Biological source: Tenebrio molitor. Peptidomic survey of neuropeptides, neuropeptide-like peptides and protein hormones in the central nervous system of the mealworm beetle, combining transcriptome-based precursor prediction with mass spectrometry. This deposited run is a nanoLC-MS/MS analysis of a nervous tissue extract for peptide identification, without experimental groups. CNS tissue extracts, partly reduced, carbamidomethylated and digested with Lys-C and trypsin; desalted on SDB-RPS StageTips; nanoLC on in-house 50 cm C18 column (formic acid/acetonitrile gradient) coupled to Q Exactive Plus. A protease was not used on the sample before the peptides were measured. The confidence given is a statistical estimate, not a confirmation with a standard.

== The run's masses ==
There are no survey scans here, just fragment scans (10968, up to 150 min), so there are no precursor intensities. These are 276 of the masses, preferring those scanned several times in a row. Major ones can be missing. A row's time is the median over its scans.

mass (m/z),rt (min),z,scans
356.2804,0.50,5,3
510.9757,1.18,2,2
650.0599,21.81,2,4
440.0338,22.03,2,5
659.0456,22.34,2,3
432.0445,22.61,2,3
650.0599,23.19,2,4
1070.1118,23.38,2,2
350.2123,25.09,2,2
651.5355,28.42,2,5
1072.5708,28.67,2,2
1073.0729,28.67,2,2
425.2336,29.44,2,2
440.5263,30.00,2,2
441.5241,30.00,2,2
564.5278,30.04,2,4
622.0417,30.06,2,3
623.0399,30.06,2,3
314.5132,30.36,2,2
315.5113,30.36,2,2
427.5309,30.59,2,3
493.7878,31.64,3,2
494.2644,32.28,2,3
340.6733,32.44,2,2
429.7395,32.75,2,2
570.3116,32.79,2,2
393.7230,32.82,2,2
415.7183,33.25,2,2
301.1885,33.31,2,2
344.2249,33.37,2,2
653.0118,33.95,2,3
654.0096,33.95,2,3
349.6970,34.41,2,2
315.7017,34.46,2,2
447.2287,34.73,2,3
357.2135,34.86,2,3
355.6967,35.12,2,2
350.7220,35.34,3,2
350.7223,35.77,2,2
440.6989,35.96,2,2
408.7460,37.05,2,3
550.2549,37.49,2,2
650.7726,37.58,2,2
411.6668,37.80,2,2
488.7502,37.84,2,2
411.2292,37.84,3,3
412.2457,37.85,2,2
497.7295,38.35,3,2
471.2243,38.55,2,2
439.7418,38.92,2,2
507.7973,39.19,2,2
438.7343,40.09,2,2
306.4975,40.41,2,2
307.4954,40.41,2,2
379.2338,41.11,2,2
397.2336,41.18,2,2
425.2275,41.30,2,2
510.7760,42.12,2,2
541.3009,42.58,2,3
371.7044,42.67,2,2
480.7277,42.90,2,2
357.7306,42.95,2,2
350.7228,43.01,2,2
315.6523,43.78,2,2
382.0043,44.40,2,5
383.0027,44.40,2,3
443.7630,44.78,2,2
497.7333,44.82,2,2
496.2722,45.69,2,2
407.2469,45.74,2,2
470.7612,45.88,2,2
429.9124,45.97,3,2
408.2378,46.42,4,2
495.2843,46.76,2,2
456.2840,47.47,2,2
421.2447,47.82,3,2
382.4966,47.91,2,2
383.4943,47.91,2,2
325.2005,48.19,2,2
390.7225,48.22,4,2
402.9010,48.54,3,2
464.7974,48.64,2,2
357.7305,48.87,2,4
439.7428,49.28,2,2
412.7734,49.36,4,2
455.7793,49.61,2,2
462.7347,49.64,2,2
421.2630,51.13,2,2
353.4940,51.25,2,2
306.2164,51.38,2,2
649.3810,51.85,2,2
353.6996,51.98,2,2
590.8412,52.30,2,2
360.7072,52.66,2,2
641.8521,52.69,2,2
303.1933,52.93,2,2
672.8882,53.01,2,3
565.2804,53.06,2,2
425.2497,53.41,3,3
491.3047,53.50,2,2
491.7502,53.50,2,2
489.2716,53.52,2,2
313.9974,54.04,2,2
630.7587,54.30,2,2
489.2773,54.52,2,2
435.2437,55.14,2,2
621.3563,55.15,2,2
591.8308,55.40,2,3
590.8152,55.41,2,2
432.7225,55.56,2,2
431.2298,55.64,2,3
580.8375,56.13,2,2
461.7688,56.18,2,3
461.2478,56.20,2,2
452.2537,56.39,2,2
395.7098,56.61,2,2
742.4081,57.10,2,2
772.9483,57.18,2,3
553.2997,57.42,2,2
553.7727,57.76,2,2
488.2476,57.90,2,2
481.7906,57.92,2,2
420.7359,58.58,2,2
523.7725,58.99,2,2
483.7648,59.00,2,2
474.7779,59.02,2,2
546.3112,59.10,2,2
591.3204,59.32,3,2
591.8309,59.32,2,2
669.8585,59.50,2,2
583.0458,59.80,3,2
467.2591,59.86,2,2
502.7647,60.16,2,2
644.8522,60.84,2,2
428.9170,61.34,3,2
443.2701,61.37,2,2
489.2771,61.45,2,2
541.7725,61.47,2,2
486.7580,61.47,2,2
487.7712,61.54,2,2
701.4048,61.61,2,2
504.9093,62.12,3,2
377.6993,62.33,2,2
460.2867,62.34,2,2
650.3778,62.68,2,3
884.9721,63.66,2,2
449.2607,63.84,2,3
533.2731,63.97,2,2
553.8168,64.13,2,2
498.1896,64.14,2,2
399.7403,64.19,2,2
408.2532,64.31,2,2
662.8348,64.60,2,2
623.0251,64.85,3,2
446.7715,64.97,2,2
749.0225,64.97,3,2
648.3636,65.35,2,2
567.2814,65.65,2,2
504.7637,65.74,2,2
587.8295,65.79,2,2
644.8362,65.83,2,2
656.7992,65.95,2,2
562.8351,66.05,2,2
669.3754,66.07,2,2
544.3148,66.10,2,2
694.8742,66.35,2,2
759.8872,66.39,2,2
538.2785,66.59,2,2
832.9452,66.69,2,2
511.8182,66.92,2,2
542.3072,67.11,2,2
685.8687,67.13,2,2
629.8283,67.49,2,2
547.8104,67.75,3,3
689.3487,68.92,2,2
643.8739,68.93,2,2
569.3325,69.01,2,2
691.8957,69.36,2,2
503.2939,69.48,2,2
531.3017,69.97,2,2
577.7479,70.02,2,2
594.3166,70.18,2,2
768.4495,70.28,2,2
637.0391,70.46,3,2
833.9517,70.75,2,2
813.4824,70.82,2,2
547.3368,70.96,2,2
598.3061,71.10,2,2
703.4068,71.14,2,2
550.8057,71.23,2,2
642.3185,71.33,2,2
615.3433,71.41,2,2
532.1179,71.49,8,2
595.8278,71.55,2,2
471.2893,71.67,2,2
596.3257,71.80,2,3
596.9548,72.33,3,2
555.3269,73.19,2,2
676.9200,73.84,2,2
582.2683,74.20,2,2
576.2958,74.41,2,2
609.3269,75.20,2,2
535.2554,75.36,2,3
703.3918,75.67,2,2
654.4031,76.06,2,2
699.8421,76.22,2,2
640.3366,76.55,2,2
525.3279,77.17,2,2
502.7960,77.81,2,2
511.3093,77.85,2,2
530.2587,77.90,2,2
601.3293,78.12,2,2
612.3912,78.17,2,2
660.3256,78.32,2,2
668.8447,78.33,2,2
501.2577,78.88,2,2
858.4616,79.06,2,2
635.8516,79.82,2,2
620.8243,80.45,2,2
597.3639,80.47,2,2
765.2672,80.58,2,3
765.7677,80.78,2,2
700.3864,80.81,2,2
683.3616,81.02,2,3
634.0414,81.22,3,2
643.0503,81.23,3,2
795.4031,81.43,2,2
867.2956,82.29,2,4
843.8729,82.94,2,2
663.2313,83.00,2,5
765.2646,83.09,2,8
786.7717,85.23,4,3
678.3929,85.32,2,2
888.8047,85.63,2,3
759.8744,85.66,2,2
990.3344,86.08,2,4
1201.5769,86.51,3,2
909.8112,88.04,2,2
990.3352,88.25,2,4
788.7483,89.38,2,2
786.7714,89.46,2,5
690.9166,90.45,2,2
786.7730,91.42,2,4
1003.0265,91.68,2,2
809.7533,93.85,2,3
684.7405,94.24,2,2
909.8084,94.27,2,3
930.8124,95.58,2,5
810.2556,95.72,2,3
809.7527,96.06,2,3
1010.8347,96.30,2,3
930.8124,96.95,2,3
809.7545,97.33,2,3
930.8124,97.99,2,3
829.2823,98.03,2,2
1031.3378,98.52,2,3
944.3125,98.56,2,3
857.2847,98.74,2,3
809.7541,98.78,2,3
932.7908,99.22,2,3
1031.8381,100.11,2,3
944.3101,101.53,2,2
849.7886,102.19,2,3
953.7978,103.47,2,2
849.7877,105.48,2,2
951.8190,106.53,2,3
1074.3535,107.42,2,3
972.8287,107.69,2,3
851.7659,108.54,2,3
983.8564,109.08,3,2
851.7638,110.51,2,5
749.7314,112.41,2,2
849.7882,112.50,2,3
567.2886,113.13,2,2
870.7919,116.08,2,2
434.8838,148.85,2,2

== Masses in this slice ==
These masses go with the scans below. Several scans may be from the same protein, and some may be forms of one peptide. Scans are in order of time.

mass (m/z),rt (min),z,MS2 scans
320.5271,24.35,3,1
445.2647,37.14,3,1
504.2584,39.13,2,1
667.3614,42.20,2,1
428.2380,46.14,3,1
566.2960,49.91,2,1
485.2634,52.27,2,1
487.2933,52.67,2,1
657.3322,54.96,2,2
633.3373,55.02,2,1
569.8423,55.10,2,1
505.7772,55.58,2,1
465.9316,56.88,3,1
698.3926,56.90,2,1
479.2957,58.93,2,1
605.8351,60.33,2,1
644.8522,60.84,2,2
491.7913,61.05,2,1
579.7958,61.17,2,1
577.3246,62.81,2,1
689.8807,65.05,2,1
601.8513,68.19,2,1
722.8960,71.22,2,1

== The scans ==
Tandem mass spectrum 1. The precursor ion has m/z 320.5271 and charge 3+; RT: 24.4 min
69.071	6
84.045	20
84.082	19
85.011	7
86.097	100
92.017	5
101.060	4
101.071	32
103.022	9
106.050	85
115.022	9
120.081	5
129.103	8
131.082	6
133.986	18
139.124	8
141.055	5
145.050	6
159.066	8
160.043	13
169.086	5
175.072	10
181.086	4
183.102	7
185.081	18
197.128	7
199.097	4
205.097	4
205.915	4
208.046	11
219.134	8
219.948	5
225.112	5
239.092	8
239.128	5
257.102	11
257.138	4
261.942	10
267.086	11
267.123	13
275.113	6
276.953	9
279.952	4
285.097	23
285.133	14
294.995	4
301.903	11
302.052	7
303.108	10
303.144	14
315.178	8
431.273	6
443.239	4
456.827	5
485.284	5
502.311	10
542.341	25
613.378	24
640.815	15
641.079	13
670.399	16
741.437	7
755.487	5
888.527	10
Candidate peptides:
  ASRLGKQIS (99%)
Source protein: Carboxylic ester hydrolase (A0A0K1YW83)
Peak assignments: Q-NH3 immonium = 84.045; K-NH3 immonium = 84.082; L/I immonium = 86.097; Q immonium = 101.071; y1 = 106.050; a2 = 131.082; y2 = 219.134; b3 = 315.178; b5 = 485.284; b6 = 613.378; b7 = 741.437; y8 = 888.527

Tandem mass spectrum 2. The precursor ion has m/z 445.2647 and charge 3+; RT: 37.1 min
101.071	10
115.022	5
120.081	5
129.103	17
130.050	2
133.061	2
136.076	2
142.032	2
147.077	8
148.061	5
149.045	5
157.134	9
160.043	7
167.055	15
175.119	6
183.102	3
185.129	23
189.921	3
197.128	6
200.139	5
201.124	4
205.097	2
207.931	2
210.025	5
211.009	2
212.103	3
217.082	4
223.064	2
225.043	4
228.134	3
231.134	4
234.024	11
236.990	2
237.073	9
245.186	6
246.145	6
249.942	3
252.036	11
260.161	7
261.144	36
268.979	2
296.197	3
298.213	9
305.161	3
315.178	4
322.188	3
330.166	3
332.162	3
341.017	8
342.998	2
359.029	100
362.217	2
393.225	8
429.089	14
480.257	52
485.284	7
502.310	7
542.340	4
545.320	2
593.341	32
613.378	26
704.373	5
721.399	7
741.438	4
Compared with scan 1, this peptide measures about 374.21 Da heavier. Shared peaks include scan 1's b3, b5, b6 and b7. Moved by the same mass: that scan's y1 to 480.257 (y4 here), y2 to 593.341 (y5 here).
Candidate peptides:
  ASRLGKQISAFR (99%)
Source protein: Carboxylic ester hydrolase (A0A0K1YW83)
Peak assignments: Q immonium = 101.071; F immonium = 120.081; y1 = 175.119; y2-NH3 = 305.161; b3 = 315.178; y2 = 322.188; b7-H2O++ = 362.217; y3 = 393.225; y4 = 480.257; b5 = 485.284; y5 = 593.341; b6 = 613.378; y6-NH3 = 704.373; y6 = 721.399; b7 = 741.438

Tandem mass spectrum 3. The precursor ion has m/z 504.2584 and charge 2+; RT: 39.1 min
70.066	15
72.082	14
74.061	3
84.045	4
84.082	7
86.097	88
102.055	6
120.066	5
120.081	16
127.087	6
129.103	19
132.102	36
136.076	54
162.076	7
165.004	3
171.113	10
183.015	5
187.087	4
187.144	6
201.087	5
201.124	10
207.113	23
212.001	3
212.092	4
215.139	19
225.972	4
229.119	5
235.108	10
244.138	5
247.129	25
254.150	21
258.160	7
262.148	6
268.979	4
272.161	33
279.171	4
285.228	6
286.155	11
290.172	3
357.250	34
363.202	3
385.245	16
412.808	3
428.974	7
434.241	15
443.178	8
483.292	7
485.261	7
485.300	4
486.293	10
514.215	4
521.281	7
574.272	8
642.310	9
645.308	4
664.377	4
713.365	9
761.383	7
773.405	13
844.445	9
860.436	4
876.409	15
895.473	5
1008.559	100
Candidate peptides:
  YAKAPTEDL (99%)
Source protein: Carboxylic ester hydrolase (A0A0K1YW83)
Peak assignments: P immonium = 70.066; T immonium = 74.061; E-H2O immonium = 84.045; K-NH3 immonium = 84.082; L/I immonium = 86.097; E immonium = 102.055; y1 = 132.102; Y immonium = 136.076; a2 = 207.113; y2-H2O = 229.119; b2 = 235.108; y2 = 247.129; b3 = 363.202; b4 = 434.241; PTED internal = 443.178; y5 = 574.272; y6 = 645.308; b7 = 761.383; y7 = 773.405; y8 = 844.445; b8 = 876.409

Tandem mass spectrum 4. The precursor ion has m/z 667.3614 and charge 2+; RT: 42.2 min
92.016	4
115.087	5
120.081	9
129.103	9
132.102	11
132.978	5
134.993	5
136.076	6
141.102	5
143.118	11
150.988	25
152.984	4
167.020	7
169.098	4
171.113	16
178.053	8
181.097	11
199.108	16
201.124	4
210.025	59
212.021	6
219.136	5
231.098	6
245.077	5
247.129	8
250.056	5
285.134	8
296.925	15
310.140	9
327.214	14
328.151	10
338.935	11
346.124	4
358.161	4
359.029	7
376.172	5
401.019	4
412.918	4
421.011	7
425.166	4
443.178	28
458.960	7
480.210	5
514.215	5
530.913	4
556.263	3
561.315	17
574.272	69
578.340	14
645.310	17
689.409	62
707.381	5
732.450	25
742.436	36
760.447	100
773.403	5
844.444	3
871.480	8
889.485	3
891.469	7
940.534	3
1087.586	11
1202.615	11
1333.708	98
Compared with scan 3, the neutral mass is about 326.21 Da heavier. Recurring here: scan 3's y1, y2, y5, y6, y7 and y8. Moved by the same mass: that scan's b2 to 561.315 (b5 here), b3 to 689.409 (b6 here), b4 to 760.447 (b7 here), b7 to 1087.586 (b10 here), b8 to 1202.615 (b11 here).
Candidate peptides:
  GIRYAKAPTEDL (99%)
Source protein: Carboxylic ester hydrolase (A0A0K1YW83)
Peak assignments: y1 = 132.102; Y immonium = 136.076; AP-CO internal = 141.102; a2 = 143.118; AP internal = 169.098; b2 = 171.113; PT-H2O internal = 181.097; PT internal = 199.108; TE internal = 231.098; ED internal = 245.077; y2 = 247.129; PTE-H2O internal = 310.140; b3 = 327.214; PTE internal = 328.151; TED internal = 346.124; y3-H2O = 358.161; y3 = 376.172; PTED internal = 443.178; y5-H2O = 556.263; b5 = 561.315; y5 = 574.272; y6 = 645.310; b6 = 689.409; a7 = 732.450; b7-H2O = 742.436; b7 = 760.447; y7 = 773.403; y8 = 844.444; b9-H2O = 940.534; b10 = 1087.586; b11 = 1202.615; p = 1333.708

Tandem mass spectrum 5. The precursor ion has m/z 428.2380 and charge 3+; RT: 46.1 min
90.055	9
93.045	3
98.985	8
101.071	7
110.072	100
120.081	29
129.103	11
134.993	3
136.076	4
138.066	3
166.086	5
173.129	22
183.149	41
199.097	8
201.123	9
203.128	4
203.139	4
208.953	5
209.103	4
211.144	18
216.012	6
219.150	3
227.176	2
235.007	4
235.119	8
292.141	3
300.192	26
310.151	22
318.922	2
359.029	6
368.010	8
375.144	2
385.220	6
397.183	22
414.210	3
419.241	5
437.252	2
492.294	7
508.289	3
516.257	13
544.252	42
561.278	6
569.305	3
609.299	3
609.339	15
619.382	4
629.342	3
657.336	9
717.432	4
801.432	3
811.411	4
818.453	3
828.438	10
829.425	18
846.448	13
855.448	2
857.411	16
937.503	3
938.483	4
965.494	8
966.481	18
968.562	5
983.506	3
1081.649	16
Candidate peptides:
  QERFLTAHPIA (99%)
Source protein: Carboxylic ester hydrolase (A0A0K1YW83)
Peak assignments: y1 = 90.055; a1 = 101.071; H immonium = 110.072; F immonium = 120.081; PI-CO internal = 183.149; b3-NH3++ = 199.097; y2 = 203.139; AH internal = 209.103; PI internal = 211.144; HP internal = 235.119; TAH-H2O internal = 292.141; y3 = 300.192; TAH internal = 310.151; b3-NH3 = 397.183; b3 = 414.210; y4-H2O = 419.241; y4 = 437.252; y5 = 508.289; b4-NH3 = 544.252; b4 = 561.278; y10-NH3++ = 569.305; y6 = 609.339; b5-NH3 = 657.336; a7 = 818.453; b7-H2O = 828.438; b7-NH3 = 829.425; b7 = 846.448; b8-H2O = 965.494; b8-NH3 = 966.481; b8 = 983.506

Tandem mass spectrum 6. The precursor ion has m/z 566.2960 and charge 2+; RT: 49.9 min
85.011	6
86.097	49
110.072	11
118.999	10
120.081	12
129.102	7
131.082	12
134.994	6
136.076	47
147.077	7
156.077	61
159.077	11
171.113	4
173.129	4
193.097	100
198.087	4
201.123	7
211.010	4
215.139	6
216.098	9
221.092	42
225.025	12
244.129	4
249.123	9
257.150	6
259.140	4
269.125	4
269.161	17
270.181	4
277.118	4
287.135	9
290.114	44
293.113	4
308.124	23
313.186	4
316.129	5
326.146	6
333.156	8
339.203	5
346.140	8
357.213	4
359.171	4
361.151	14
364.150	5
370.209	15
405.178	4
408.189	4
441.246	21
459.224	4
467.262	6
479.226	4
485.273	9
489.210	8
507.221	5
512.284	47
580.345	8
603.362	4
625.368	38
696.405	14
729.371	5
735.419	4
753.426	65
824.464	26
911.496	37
Candidate peptides:
  GYSAGAIAATLH (99%)
Source protein: Carboxylic ester hydrolase (A0A0K1YW83)
Peak assignments: L/I immonium = 86.097; H immonium = 110.072; SA-CO internal = 131.082; Y immonium = 136.076; y1 = 156.077; SA internal = 159.077; a2 = 193.097; SAG-H2O internal = 198.087; TL internal = 215.139; SAG internal = 216.098; b2 = 221.092; AAT internal = 244.129; y2 = 269.161; SAGA internal = 287.135; b3-H2O = 290.114; b3 = 308.124; y6++ = 313.186; IAAT internal = 357.213; b4-H2O = 361.151; y3 = 370.209; y4 = 441.246; a6 = 479.226; b6-H2O = 489.210; b6 = 507.221; y5 = 512.284; y6 = 625.368; y7 = 696.405; y8-H2O = 735.419; y8 = 753.426; y9 = 824.464; y10 = 911.496

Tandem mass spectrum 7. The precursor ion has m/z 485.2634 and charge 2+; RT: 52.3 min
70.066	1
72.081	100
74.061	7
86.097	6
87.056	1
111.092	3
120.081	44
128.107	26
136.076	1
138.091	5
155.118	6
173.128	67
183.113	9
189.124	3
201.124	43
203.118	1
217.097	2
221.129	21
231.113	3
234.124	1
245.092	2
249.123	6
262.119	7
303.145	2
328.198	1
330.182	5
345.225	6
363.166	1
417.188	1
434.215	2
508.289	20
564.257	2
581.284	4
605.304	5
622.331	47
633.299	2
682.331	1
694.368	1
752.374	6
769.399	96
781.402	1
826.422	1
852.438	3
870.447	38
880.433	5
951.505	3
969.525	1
Candidate peptides:
  VTFNYRLG (99%)
Source protein: Carboxylic ester hydrolase (A0A0K1YW83)
Peak assignments: V immonium = 72.081; T immonium = 74.061; L/I immonium = 86.097; N immonium = 87.056; F immonium = 120.081; Y immonium = 136.076; a2 = 173.128; b2-H2O = 183.113; y2 = 189.124; b2 = 201.124; TF-CO internal = 221.129; TF-H2O internal = 231.113; FN-CO internal = 234.124; TF internal = 249.123; FN internal = 262.119; y3-NH3 = 328.198; b3-H2O = 330.182; y3 = 345.225; TFN internal = 363.166; NYR internal = 434.215; y4 = 508.289; FNYR internal = 581.284; y5-NH3 = 605.304; y5 = 622.331; y6-NH3 = 752.374; y6 = 769.399; b6 = 781.402; y7-H2O = 852.438; y7 = 870.447

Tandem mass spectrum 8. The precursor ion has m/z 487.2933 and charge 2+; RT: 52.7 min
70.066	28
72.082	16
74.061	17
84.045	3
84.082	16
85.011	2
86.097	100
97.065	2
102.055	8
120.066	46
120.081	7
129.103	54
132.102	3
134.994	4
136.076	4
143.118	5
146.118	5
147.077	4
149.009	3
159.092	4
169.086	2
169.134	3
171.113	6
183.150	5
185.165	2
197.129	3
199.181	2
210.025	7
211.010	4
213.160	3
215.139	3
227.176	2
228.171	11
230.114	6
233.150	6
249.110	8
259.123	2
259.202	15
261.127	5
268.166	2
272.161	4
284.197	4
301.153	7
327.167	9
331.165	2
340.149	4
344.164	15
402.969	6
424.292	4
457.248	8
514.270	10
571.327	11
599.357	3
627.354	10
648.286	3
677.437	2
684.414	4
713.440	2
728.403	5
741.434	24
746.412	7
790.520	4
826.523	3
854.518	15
Candidate peptides:
  KVPVM[Oxidation]IGLT (98%)
Source protein: Carboxylic ester hydrolase (A0A0K1YW83)
Peak assignments: P immonium = 70.066; V immonium = 72.082; T immonium = 74.061; K-NH3 immonium = 84.082; L/I immonium = 86.097; y1-H2O = 102.055; y1 = 120.066; IG-CO internal = 143.118; VP-CO internal = 169.134; IG internal = 171.113; VP internal = 197.129; y2-H2O = 215.139; b2 = 228.171; y2 = 233.150; M[Oxidation]I internal = 261.127; y3-H2O = 272.161; IGL internal = 284.197; PVM[Oxidation] internal = 344.164; b4 = 424.292; PVM[Oxidation]I internal = 457.248; PVM[Oxidation]IG internal = 514.270; b5 = 571.327; PVM[Oxidation]IGL internal = 627.354; b7-CH4SO = 677.437; b6 = 684.414; a7 = 713.440; y7-H2O = 728.403; b7 = 741.434; y7 = 746.412; b8-CH4SO = 790.520; a8 = 826.523; b8 = 854.518

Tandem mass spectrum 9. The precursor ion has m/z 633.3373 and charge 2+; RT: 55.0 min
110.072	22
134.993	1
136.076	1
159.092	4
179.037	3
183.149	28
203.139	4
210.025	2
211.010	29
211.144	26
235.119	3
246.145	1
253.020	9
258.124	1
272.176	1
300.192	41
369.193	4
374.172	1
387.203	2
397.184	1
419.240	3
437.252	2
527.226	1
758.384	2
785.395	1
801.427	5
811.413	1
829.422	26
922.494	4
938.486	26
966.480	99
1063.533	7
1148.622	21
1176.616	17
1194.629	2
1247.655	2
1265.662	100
Compared with scan 5, this peptide measures about 17.03 Da lighter. Shared peaks include scan 5's y2, y3 and y4. Moved by the same mass: that scan's b3 to 397.184, b7 to 829.422, b8 to 966.480.
Candidate peptides:
  [Gln->pyro-Glu]-QERFLTAHPIA (99%)
Source protein: Carboxylic ester hydrolase (A0A0K1YW83)
Peak assignments: H immonium = 110.072; PI-CO internal = 183.149; y2 = 203.139; PI internal = 211.144; HP internal = 235.119; y3 = 300.192; a3 = 369.193; b3 = 397.184; y4-H2O = 419.240; y4 = 437.252; b4-NH3 = 527.226; b6 = 758.384; a7 = 801.427; b7-H2O = 811.413; b7 = 829.422; a8 = 938.486; b8 = 966.480; b9 = 1063.533; a10 = 1148.622; b10 = 1176.616; p = 1265.662

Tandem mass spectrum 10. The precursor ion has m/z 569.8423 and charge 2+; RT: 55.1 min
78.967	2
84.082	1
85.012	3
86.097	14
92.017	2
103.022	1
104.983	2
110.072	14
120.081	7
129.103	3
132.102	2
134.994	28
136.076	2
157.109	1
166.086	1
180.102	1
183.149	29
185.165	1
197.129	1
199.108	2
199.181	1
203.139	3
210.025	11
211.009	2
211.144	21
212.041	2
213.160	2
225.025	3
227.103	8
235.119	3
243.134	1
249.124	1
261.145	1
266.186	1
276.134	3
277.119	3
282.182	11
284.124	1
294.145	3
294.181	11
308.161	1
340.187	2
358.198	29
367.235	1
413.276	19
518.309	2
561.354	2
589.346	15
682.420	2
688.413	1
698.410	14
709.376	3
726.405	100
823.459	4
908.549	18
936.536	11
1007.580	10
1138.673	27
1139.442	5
Candidate peptides:
  RFLTAHPIAL (99%)
Source protein: Carboxylic ester hydrolase (A0A0K1YW83)
Peak assignments: L/I immonium = 86.097; H immonium = 110.072; F immonium = 120.081; y1 = 132.102; PI-CO internal = 183.149; y2 = 203.139; PI internal = 211.144; HP internal = 235.119; PIA internal = 282.182; y4 = 413.276; b4 = 518.309; a5 = 561.354; b5 = 589.346; a6 = 698.410; b6-NH3 = 709.376; b6 = 726.405; b7 = 823.459; a8 = 908.549; b8 = 936.536; b9 = 1007.580; p = 1138.673

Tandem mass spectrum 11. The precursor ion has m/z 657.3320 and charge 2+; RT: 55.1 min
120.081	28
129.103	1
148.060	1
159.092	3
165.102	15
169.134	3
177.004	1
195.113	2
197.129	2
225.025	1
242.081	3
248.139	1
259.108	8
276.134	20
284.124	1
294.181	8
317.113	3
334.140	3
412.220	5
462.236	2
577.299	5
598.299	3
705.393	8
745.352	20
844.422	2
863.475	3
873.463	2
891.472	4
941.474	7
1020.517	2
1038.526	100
Candidate peptides:
  FQPPVPADKWE (99%)
Source protein: Carboxylic ester hydrolase (A0A0K1YW83)
Peak assignments: F immonium = 120.081; y1 = 148.060; W immonium = 159.092; PV-CO internal = 169.134; PP internal = 195.113; PV internal = 197.129; a2 = 248.139; b2-NH3 = 259.108; b2 = 276.134; PAD internal = 284.124; PPV internal = 294.181; y2 = 334.140; PADK internal = 412.220; y3 = 462.236; PPVPAD internal = 577.299; PADKW internal = 598.299; y6 = 745.352; y7 = 844.422; y8 = 941.474; y9-H2O = 1020.517; y9 = 1038.526

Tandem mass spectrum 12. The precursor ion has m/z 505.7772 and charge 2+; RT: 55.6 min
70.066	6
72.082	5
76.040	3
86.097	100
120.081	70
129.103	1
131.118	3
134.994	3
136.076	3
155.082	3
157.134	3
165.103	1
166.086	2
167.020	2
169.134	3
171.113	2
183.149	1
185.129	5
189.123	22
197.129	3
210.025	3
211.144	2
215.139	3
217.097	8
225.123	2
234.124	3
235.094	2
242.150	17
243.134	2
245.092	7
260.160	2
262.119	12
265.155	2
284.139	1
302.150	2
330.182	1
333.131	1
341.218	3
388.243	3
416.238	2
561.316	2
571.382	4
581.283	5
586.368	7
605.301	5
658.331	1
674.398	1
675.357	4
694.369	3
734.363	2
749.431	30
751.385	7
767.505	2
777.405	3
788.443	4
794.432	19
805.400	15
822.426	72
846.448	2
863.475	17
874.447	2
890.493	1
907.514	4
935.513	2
Candidate peptides:
  FNYRLGALG (99%)
Source protein: Carboxylic ester hydrolase (A0A0K1YW83)
Peak assignments: y1 = 76.040; L/I immonium = 86.097; F immonium = 120.081; Y immonium = 136.076; AL-CO internal = 157.134; y2-H2O = 171.113; AL internal = 185.129; y2 = 189.123; a2 = 234.124; y3-H2O = 242.150; b2-NH3 = 245.092; y3 = 260.160; b2 = 262.119; b4 = 581.283; y6 = 586.368; b5 = 694.369; b6-NH3 = 734.363; y7 = 749.431; b6 = 751.385; a7 = 794.432; b7-NH3 = 805.400; b7 = 822.426; y8-NH3 = 846.448; y8 = 863.475; a8 = 907.514; b8 = 935.513

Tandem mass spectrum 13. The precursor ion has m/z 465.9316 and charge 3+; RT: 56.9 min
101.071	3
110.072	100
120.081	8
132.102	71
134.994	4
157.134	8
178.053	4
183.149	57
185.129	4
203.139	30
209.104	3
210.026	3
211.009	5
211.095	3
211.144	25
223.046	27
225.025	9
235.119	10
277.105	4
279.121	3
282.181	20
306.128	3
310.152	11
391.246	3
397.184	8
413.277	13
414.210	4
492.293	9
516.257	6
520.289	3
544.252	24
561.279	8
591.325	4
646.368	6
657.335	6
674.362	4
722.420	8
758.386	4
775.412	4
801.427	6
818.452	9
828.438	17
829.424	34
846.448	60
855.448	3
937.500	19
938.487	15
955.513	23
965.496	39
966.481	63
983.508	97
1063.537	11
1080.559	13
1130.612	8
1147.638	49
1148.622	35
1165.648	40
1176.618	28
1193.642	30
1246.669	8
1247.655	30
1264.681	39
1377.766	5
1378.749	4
Compared with scan 5, this peptide measures about 113.08 Da heavier. Recurring here: scan 5's b3, b4, b7 and b8. Moved by the same mass: scan 5's y1 to 203.139 (y2 here), y3 to 413.277 (y4 here), y6 to 722.420 (y7 here).
Candidate peptides:
  QERFLTAHPIAL (99%)
Source protein: Carboxylic ester hydrolase (A0A0K1YW83)
Peak assignments: a1 = 101.071; H immonium = 110.072; F immonium = 120.081; y1 = 132.102; PI-CO internal = 183.149; y2-H2O = 185.129; y2 = 203.139; AH internal = 209.104; PI internal = 211.144; HP internal = 235.119; PIA internal = 282.181; TAH internal = 310.152; b3-NH3 = 397.184; y4 = 413.277; b3 = 414.210; b4-NH3 = 544.252; b4 = 561.279; a5 = 646.368; b5-NH3 = 657.335; b5 = 674.362; y7 = 722.420; b6-NH3 = 758.386; b6 = 775.412; a7 = 818.452; b7-H2O = 828.438; b7-NH3 = 829.424; b7 = 846.448; a8 = 955.513; b8-H2O = 965.496; b8-NH3 = 966.481; b8 = 983.508; b9-NH3 = 1063.537; b9 = 1080.559; a10 = 1165.648; b10-NH3 = 1176.618; b10 = 1193.642; b11-H2O = 1246.669; b11-NH3 = 1247.655; b11 = 1264.681

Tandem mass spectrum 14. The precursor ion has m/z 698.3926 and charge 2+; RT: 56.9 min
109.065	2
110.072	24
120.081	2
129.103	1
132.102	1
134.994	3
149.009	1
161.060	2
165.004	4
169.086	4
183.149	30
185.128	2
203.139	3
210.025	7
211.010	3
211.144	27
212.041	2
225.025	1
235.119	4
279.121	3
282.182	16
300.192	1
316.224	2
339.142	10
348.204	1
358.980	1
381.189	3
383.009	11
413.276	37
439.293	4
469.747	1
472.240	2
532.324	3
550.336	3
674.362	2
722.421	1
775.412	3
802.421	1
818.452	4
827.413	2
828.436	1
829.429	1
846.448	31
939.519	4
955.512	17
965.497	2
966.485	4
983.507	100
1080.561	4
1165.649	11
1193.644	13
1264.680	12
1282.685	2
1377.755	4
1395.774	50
The same neutral mass as scan 13, at another charge and at about the same time. The peaks in common include that scan's b8, b9, b10, b11, y1, y2, y4 and y7.
Candidate peptides:
  QERFLTAHPIAL (99%)
Source protein: Carboxylic ester hydrolase (A0A0K1YW83)
Peak assignments: H immonium = 110.072; F immonium = 120.081; y1 = 132.102; PI-CO internal = 183.149; y2-H2O = 185.128; y2 = 203.139; PI internal = 211.144; HP internal = 235.119; PIA internal = 282.182; y3 = 316.224; HPI internal = 348.204; y4 = 413.276; y5 = 550.336; b5 = 674.362; y7 = 722.421; b6 = 775.412; a7 = 818.452; b7-H2O = 828.436; b7-NH3 = 829.429; b7 = 846.448; a8 = 955.512; b8-H2O = 965.497; b8-NH3 = 966.485; b8 = 983.507; b9 = 1080.561; a10 = 1165.649; b10 = 1193.644; b11 = 1264.680; p = 1395.774

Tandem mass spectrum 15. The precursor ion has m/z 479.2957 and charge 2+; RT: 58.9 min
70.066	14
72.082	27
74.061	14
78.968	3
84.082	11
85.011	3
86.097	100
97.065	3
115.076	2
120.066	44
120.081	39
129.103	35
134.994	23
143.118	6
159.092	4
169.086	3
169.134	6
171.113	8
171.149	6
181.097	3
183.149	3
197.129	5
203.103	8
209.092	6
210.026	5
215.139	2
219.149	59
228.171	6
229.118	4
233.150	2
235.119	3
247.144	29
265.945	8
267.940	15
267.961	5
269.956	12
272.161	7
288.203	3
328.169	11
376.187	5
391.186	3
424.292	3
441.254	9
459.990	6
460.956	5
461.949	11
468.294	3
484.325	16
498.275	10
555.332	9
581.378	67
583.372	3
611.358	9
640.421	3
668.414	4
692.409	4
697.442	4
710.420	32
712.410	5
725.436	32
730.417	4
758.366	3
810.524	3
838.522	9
Compared with scan 8, the neutral mass is about 16.00 Da lighter. Shared peaks include scan 8's b2, b4, y1 and y2. Shifted by that mass: scan 8's b5 to 555.332, b6 to 668.414, b7 to 725.436, b8 to 838.522, y7 to 730.417.
Candidate peptides:
  KVPVMIGLT (99%)
Source protein: Carboxylic ester hydrolase (A0A0K1YW83)
Peak assignments: P immonium = 70.066; V immonium = 72.082; T immonium = 74.061; K-NH3 immonium = 84.082; L/I immonium = 86.097; y1 = 120.066; y2-H2O = 215.139; b2 = 228.171; y2 = 233.150; y3-H2O = 272.161; PVM internal = 328.169; b4 = 424.292; PVMI internal = 441.254; PVMIG internal = 498.275; b5 = 555.332; PVMIGL internal = 611.358; a6 = 640.421; b6 = 668.414; a7 = 697.442; y7-H2O = 712.410; b7 = 725.436; y7 = 730.417; a8 = 810.524; b8 = 838.522

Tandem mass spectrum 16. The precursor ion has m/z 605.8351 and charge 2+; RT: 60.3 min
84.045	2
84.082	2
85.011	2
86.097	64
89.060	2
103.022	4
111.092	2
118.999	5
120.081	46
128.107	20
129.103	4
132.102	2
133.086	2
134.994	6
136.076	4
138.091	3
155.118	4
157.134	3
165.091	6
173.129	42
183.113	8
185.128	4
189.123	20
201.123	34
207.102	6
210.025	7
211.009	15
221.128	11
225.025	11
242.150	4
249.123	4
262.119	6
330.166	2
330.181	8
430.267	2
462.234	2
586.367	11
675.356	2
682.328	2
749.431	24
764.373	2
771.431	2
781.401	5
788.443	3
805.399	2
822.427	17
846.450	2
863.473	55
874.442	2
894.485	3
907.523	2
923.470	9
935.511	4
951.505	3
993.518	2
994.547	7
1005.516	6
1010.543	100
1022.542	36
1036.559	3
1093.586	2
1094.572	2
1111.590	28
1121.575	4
Compared with scan 12, the neutral mass is about 200.12 Da heavier. Shared peaks include that scan's y2, y6, y7 and y8. Moved by the same mass: that scan's b2 to 462.234 (b4 here), b4 to 781.401 (b6 here), b5 to 894.485 (b7 here), b6 to 951.505 (b8 here), b7 to 1022.542 (b9 here).
Candidate peptides:
  VTFNYRLGALG (99%)
Source protein: Carboxylic ester hydrolase (A0A0K1YW83)
Peak assignments: L/I immonium = 86.097; F immonium = 120.081; Y immonium = 136.076; AL-CO internal = 157.134; a2 = 173.129; b2-H2O = 183.113; AL internal = 185.128; y2 = 189.123; b2 = 201.123; TF-CO internal = 221.128; y3-H2O = 242.150; TF internal = 249.123; FN internal = 262.119; b3-H2O = 330.181; y5 = 430.267; b4 = 462.234; y6 = 586.367; y7 = 749.431; b6-NH3 = 764.373; b6 = 781.401; y8-NH3 = 846.450; y8 = 863.473; b7 = 894.485; b8 = 951.505; y9-NH3 = 993.518; a9 = 994.547; b9-NH3 = 1005.516; y9 = 1010.543; b9 = 1022.542; y10-H2O = 1093.586; y10-NH3 = 1094.572; y10 = 1111.590

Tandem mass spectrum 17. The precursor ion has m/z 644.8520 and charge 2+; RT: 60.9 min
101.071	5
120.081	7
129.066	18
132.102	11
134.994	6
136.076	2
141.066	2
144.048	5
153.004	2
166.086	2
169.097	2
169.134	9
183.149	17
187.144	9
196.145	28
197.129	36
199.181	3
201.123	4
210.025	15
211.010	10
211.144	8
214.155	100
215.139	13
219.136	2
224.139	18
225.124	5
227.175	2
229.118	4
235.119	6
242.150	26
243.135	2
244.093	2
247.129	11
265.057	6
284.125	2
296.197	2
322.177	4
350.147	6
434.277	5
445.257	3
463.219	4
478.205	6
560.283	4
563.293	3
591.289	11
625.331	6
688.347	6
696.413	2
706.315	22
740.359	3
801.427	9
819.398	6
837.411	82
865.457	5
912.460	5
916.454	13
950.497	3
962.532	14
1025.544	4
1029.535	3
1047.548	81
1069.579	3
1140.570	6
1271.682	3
Candidate peptides:
  QIPIPHDQLDL (98%)
Source protein: Carboxylic ester hydrolase (A0A0K1YW83)
Peak assignments: a1 = 101.071; y1 = 132.102; IP-CO internal = 183.149; IP internal = 211.144; a2 = 214.155; b2-H2O = 224.139; b2-NH3 = 225.124; y2-H2O = 229.118; PH internal = 235.119; b2 = 242.150; DQ internal = 244.093; y2 = 247.129; b3-NH3 = 322.177; PHD internal = 350.147; b4-H2O = 434.277; PIPH internal = 445.257; PHDQ internal = 478.205; PIPHD internal = 560.283; PHDQL internal = 591.289; PIPHDQ internal = 688.347; PHDQLD internal = 706.315; y6 = 740.359; b7 = 801.427; y7-H2O = 819.398; y7 = 837.411; b8-NH3 = 912.460; y8 = 950.497; b9-NH3 = 1025.544; y9-H2O = 1029.535; y9 = 1047.548; b10-NH3 = 1140.570

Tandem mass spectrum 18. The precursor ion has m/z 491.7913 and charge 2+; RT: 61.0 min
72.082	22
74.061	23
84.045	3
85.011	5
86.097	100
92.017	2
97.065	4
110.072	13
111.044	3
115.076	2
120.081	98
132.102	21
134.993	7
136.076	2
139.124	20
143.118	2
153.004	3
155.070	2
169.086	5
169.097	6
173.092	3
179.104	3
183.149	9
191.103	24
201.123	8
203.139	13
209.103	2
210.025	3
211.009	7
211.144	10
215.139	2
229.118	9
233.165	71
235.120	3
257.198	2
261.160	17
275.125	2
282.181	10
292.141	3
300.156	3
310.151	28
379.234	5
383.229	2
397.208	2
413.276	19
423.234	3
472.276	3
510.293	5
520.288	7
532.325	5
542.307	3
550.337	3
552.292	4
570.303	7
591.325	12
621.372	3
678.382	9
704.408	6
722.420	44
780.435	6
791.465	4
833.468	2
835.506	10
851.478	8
Against scan 10, this peptide measures about 156.10 Da lighter. Shared peaks include that scan's y1, y2 and y4. Shifted by that mass: that scan's b6 to 570.303 (b5 here), b8 to 780.435 (b7 here), b9 to 851.478 (b8 here).
Candidate peptides:
  FLTAHPIAL (99%)
Source protein: Carboxylic ester hydrolase (A0A0K1YW83)
Peak assignments: T immonium = 74.061; L/I immonium = 86.097; H immonium = 110.072; F immonium = 120.081; y1 = 132.102; TA internal = 173.092; PI-CO internal = 183.149; y2 = 203.139; AH internal = 209.103; PI internal = 211.144; LT internal = 215.139; a2 = 233.165; HP internal = 235.120; b2 = 261.160; PIA internal = 282.181; TAH-H2O internal = 292.141; TAH internal = 310.151; y4 = 413.276; LTAH internal = 423.234; a5 = 542.307; y5 = 550.337; b5-H2O = 552.292; b5 = 570.303; y6 = 621.372; y7-H2O = 704.408; y7 = 722.420; b7 = 780.435; b8-H2O = 833.468; y8 = 835.506; b8 = 851.478

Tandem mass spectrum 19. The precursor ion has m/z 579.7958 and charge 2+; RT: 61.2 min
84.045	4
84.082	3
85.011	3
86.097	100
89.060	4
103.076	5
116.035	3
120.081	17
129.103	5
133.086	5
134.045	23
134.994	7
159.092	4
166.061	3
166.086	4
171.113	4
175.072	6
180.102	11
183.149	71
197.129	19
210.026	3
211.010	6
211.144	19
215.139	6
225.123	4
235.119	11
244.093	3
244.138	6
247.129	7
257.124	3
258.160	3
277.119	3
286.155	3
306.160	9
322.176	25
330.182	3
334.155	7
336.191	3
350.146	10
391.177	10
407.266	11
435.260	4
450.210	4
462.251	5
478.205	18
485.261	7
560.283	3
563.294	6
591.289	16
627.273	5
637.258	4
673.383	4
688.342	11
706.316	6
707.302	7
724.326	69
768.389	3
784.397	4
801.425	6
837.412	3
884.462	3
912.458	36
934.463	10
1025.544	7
Candidate peptides:
  [Gln->pyro-Glu]-QIPIPHDQLD (99%)
Source protein: Carboxylic ester hydrolase (A0A0K1YW83)
Peak assignments: a1 = 84.045; L/I immonium = 86.097; y1-H2O = 116.035; y1 = 134.045; IP-CO internal = 183.149; a2 = 197.129; IP internal = 211.144; b2 = 225.123; PH internal = 235.119; DQ internal = 244.093; y2 = 247.129; b3 = 322.176; PHD internal = 350.146; a4 = 407.266; b4 = 435.260; PHDQ internal = 478.205; PIPHD internal = 560.283; PHDQL internal = 591.289; y5 = 627.273; PIPHDQ internal = 688.342; y6-H2O = 706.316; y6-NH3 = 707.302; y6 = 724.326; b7 = 784.397; y7 = 837.412; a8 = 884.462; b8 = 912.458; y8 = 934.463; b9 = 1025.544

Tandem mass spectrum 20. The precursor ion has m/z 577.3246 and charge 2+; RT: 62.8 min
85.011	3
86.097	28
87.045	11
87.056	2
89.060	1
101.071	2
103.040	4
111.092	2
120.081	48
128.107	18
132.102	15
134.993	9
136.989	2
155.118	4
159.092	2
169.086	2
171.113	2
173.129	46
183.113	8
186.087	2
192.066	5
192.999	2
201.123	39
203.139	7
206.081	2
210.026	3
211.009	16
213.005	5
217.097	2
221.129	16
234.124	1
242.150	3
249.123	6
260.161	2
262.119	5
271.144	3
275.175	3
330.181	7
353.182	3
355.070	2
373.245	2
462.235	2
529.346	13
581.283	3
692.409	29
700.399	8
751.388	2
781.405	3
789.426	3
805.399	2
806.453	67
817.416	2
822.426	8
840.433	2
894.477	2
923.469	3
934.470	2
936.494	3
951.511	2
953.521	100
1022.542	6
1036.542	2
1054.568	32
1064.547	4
Relative to scan 16, the neutral mass is about 57.02 Da lighter. Shared peaks include that scan's b2, b4, b6, b7, b8 and b9. Moved by the same mass: that scan's y2 to 132.102 (y1 here), y5 to 373.245 (y4 here), y6 to 529.346 (y5 here), y7 to 692.409 (y6 here), y8 to 806.453 (y7 here).
Candidate peptides:
  VTFNYRLGAL (99%)
Source protein: Carboxylic ester hydrolase (A0A0K1YW83)
Peak assignments: L/I immonium = 86.097; N immonium = 87.056; F immonium = 120.081; y1 = 132.102; LG internal = 171.113; a2 = 173.129; b2-H2O = 183.113; b2 = 201.123; y2 = 203.139; TF-CO internal = 221.129; FN-CO internal = 234.124; y3-H2O = 242.150; TF internal = 249.123; y3 = 260.161; FN internal = 262.119; b3-H2O = 330.181; y4 = 373.245; b4 = 462.235; y5 = 529.346; FNYR internal = 581.283; y6 = 692.409; b6 = 781.405; y7-NH3 = 789.426; y7 = 806.453; b7 = 894.477; b8-NH3 = 934.470; y8-NH3 = 936.494; b8 = 951.511; y8 = 953.521; b9 = 1022.542; y9 = 1054.568

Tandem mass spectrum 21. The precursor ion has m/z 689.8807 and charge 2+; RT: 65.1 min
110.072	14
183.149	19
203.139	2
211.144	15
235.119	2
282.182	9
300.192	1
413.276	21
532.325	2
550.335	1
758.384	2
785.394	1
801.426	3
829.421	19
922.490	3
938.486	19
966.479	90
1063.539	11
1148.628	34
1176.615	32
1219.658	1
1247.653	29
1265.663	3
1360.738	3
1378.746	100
Relative to scan 14, this peptide measures about 17.02 Da lighter. Shared peaks include that scan's y2, y4 and y5. Moved by the same mass: scan 14's b6 to 758.384, b7 to 829.421, b8 to 966.479, b9 to 1063.539, b10 to 1176.615.
Candidate peptides:
  [Gln->pyro-Glu]-QERFLTAHPIAL (99%)
Source protein: Carboxylic ester hydrolase (A0A0K1YW83)
Peak assignments: H immonium = 110.072; PI-CO internal = 183.149; y2 = 203.139; PI internal = 211.144; HP internal = 235.119; PIA internal = 282.182; y4 = 413.276; y5 = 550.335; b6 = 758.384; a7 = 801.426; b7 = 829.421; a8 = 938.486; b8 = 966.479; b9 = 1063.539; a10 = 1148.628; b10 = 1176.615; a11 = 1219.658; b11 = 1247.653; p = 1378.746

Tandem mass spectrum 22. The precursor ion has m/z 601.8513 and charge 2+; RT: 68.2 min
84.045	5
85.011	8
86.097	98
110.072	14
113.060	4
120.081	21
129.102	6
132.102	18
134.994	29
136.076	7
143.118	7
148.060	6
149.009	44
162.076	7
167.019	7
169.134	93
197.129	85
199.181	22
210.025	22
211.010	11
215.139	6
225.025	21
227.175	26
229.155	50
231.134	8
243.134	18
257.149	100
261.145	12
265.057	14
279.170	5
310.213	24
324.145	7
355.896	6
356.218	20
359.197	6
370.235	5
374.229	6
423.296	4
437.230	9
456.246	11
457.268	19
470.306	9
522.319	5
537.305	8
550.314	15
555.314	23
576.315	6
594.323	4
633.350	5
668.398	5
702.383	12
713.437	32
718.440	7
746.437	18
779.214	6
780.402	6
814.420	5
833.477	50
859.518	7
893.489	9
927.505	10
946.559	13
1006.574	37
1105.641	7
Candidate peptides:
  PVIIWHPVIE (99%)
Source protein: Carboxylic ester hydrolase (A0A0K1YW83)
Peak assignments: E-H2O immonium = 84.045; L/I immonium = 86.097; H immonium = 110.072; y1 = 148.060; a2 = 169.134; b2 = 197.129; y2-H2O = 243.134; y2 = 261.145; b3 = 310.213; b4 = 423.296; IWH internal = 437.230; y4 = 457.268; IIWH internal = 550.314; y5-H2O = 576.315; y5 = 594.323; a6 = 718.440; b6 = 746.437; y6 = 780.402; y7 = 893.489; y8 = 1006.574; y9 = 1105.641

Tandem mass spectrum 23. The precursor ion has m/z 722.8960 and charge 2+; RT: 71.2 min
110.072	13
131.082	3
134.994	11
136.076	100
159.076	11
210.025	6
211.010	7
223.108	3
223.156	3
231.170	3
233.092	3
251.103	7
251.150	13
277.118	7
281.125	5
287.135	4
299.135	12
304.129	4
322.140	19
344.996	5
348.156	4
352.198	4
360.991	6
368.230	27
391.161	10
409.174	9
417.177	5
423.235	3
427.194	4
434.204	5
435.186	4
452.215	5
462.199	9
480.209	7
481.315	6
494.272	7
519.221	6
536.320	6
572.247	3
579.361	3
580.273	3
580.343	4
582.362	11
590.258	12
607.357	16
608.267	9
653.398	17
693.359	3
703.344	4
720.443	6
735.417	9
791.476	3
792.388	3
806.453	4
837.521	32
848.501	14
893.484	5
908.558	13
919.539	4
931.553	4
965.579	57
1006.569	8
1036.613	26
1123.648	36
Candidate peptides:
  TGYSAGAIAATLHLV (99%)
Source protein: Carboxylic ester hydrolase (A0A0K1YW83)
Peak assignments: H immonium = 110.072; a2 = 131.082; Y immonium = 136.076; b2 = 159.076; YS-CO internal = 223.108; LH-CO internal = 223.156; y2 = 231.170; YS-H2O internal = 233.092; YS internal = 251.103; LH internal = 251.150; SAGA internal = 287.135; b3-H2O = 304.129; b3 = 322.140; TLH internal = 352.198; y3 = 368.230; b4-H2O = 391.161; b4 = 409.174; ATLH internal = 423.235; a5 = 452.215; b5-H2O = 462.199; b5 = 480.209; y4 = 481.315; b6-H2O = 519.221; a7 = 580.273; y5 = 582.362; b7-H2O = 590.258; b7 = 608.267; y6 = 653.398; b8-H2O = 703.344; b9 = 792.388; y8 = 837.521; y9 = 908.558; y10 = 965.579; y11 = 1036.613; y12 = 1123.648

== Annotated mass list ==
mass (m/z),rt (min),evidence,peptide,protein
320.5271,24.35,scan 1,ASRLGKQIS,Carboxylic ester hydrolase (A0A0K1YW83)
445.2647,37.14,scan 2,ASRLGKQISAFR,Carboxylic ester hydrolase (A0A0K1YW83)
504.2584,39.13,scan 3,YAKAPTEDL,Carboxylic ester hydrolase (A0A0K1YW83)
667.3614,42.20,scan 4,GIRYAKAPTEDL,Carboxylic ester hydrolase (A0A0K1YW83)
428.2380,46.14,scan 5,QERFLTAHPIA,Carboxylic ester hydrolase (A0A0K1YW83)
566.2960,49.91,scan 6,GYSAGAIAATLH,Carboxylic ester hydrolase (A0A0K1YW83)
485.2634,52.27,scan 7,VTFNYRLG,Carboxylic ester hydrolase (A0A0K1YW83)
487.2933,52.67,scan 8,KVPVM[Oxidation]IGLT,Carboxylic ester hydrolase (A0A0K1YW83)
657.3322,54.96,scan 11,FQPPVPADKWE,Carboxylic ester hydrolase (A0A0K1YW83)
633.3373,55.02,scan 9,[Gln->pyro-Glu]-QERFLTAHPIA,Carboxylic ester hydrolase (A0A0K1YW83)
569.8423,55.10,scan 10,RFLTAHPIAL,Carboxylic ester hydrolase (A0A0K1YW83)
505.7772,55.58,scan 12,FNYRLGALG,Carboxylic ester hydrolase (A0A0K1YW83)
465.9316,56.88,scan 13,QERFLTAHPIAL,Carboxylic ester hydrolase (A0A0K1YW83)
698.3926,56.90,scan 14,QERFLTAHPIAL,Carboxylic ester hydrolase (A0A0K1YW83)
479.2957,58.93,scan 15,KVPVMIGLT,Carboxylic ester hydrolase (A0A0K1YW83)
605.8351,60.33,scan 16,VTFNYRLGALG,Carboxylic ester hydrolase (A0A0K1YW83)
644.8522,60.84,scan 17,QIPIPHDQLDL,Carboxylic ester hydrolase (A0A0K1YW83)
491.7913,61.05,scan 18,FLTAHPIAL,Carboxylic ester hydrolase (A0A0K1YW83)
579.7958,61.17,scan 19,[Gln->pyro-Glu]-QIPIPHDQLD,Carboxylic ester hydrolase (A0A0K1YW83)
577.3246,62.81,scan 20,VTFNYRLGAL,Carboxylic ester hydrolase (A0A0K1YW83)
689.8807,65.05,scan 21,[Gln->pyro-Glu]-QERFLTAHPIAL,Carboxylic ester hydrolase (A0A0K1YW83)
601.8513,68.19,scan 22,PVIIWHPVIE,Carboxylic ester hydrolase (A0A0K1YW83)
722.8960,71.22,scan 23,TGYSAGAIAATLHLV,Carboxylic ester hydrolase (A0A0K1YW83)

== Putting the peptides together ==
- Scans 1, 2, 3, 4, 5, 6, 7, 8, 9, 10, 11, 12, 13, 14, 15, 16, 17, 18, 19, 20, 21, 22 and 23: 19 peptides of Carboxylic ester hydrolase (A0A0K1YW83). These scans cover residues 47-70, 72-82, 159-169, 211-225, 246-256, 300-309, 314-325 and 333-341 of its 567 residues.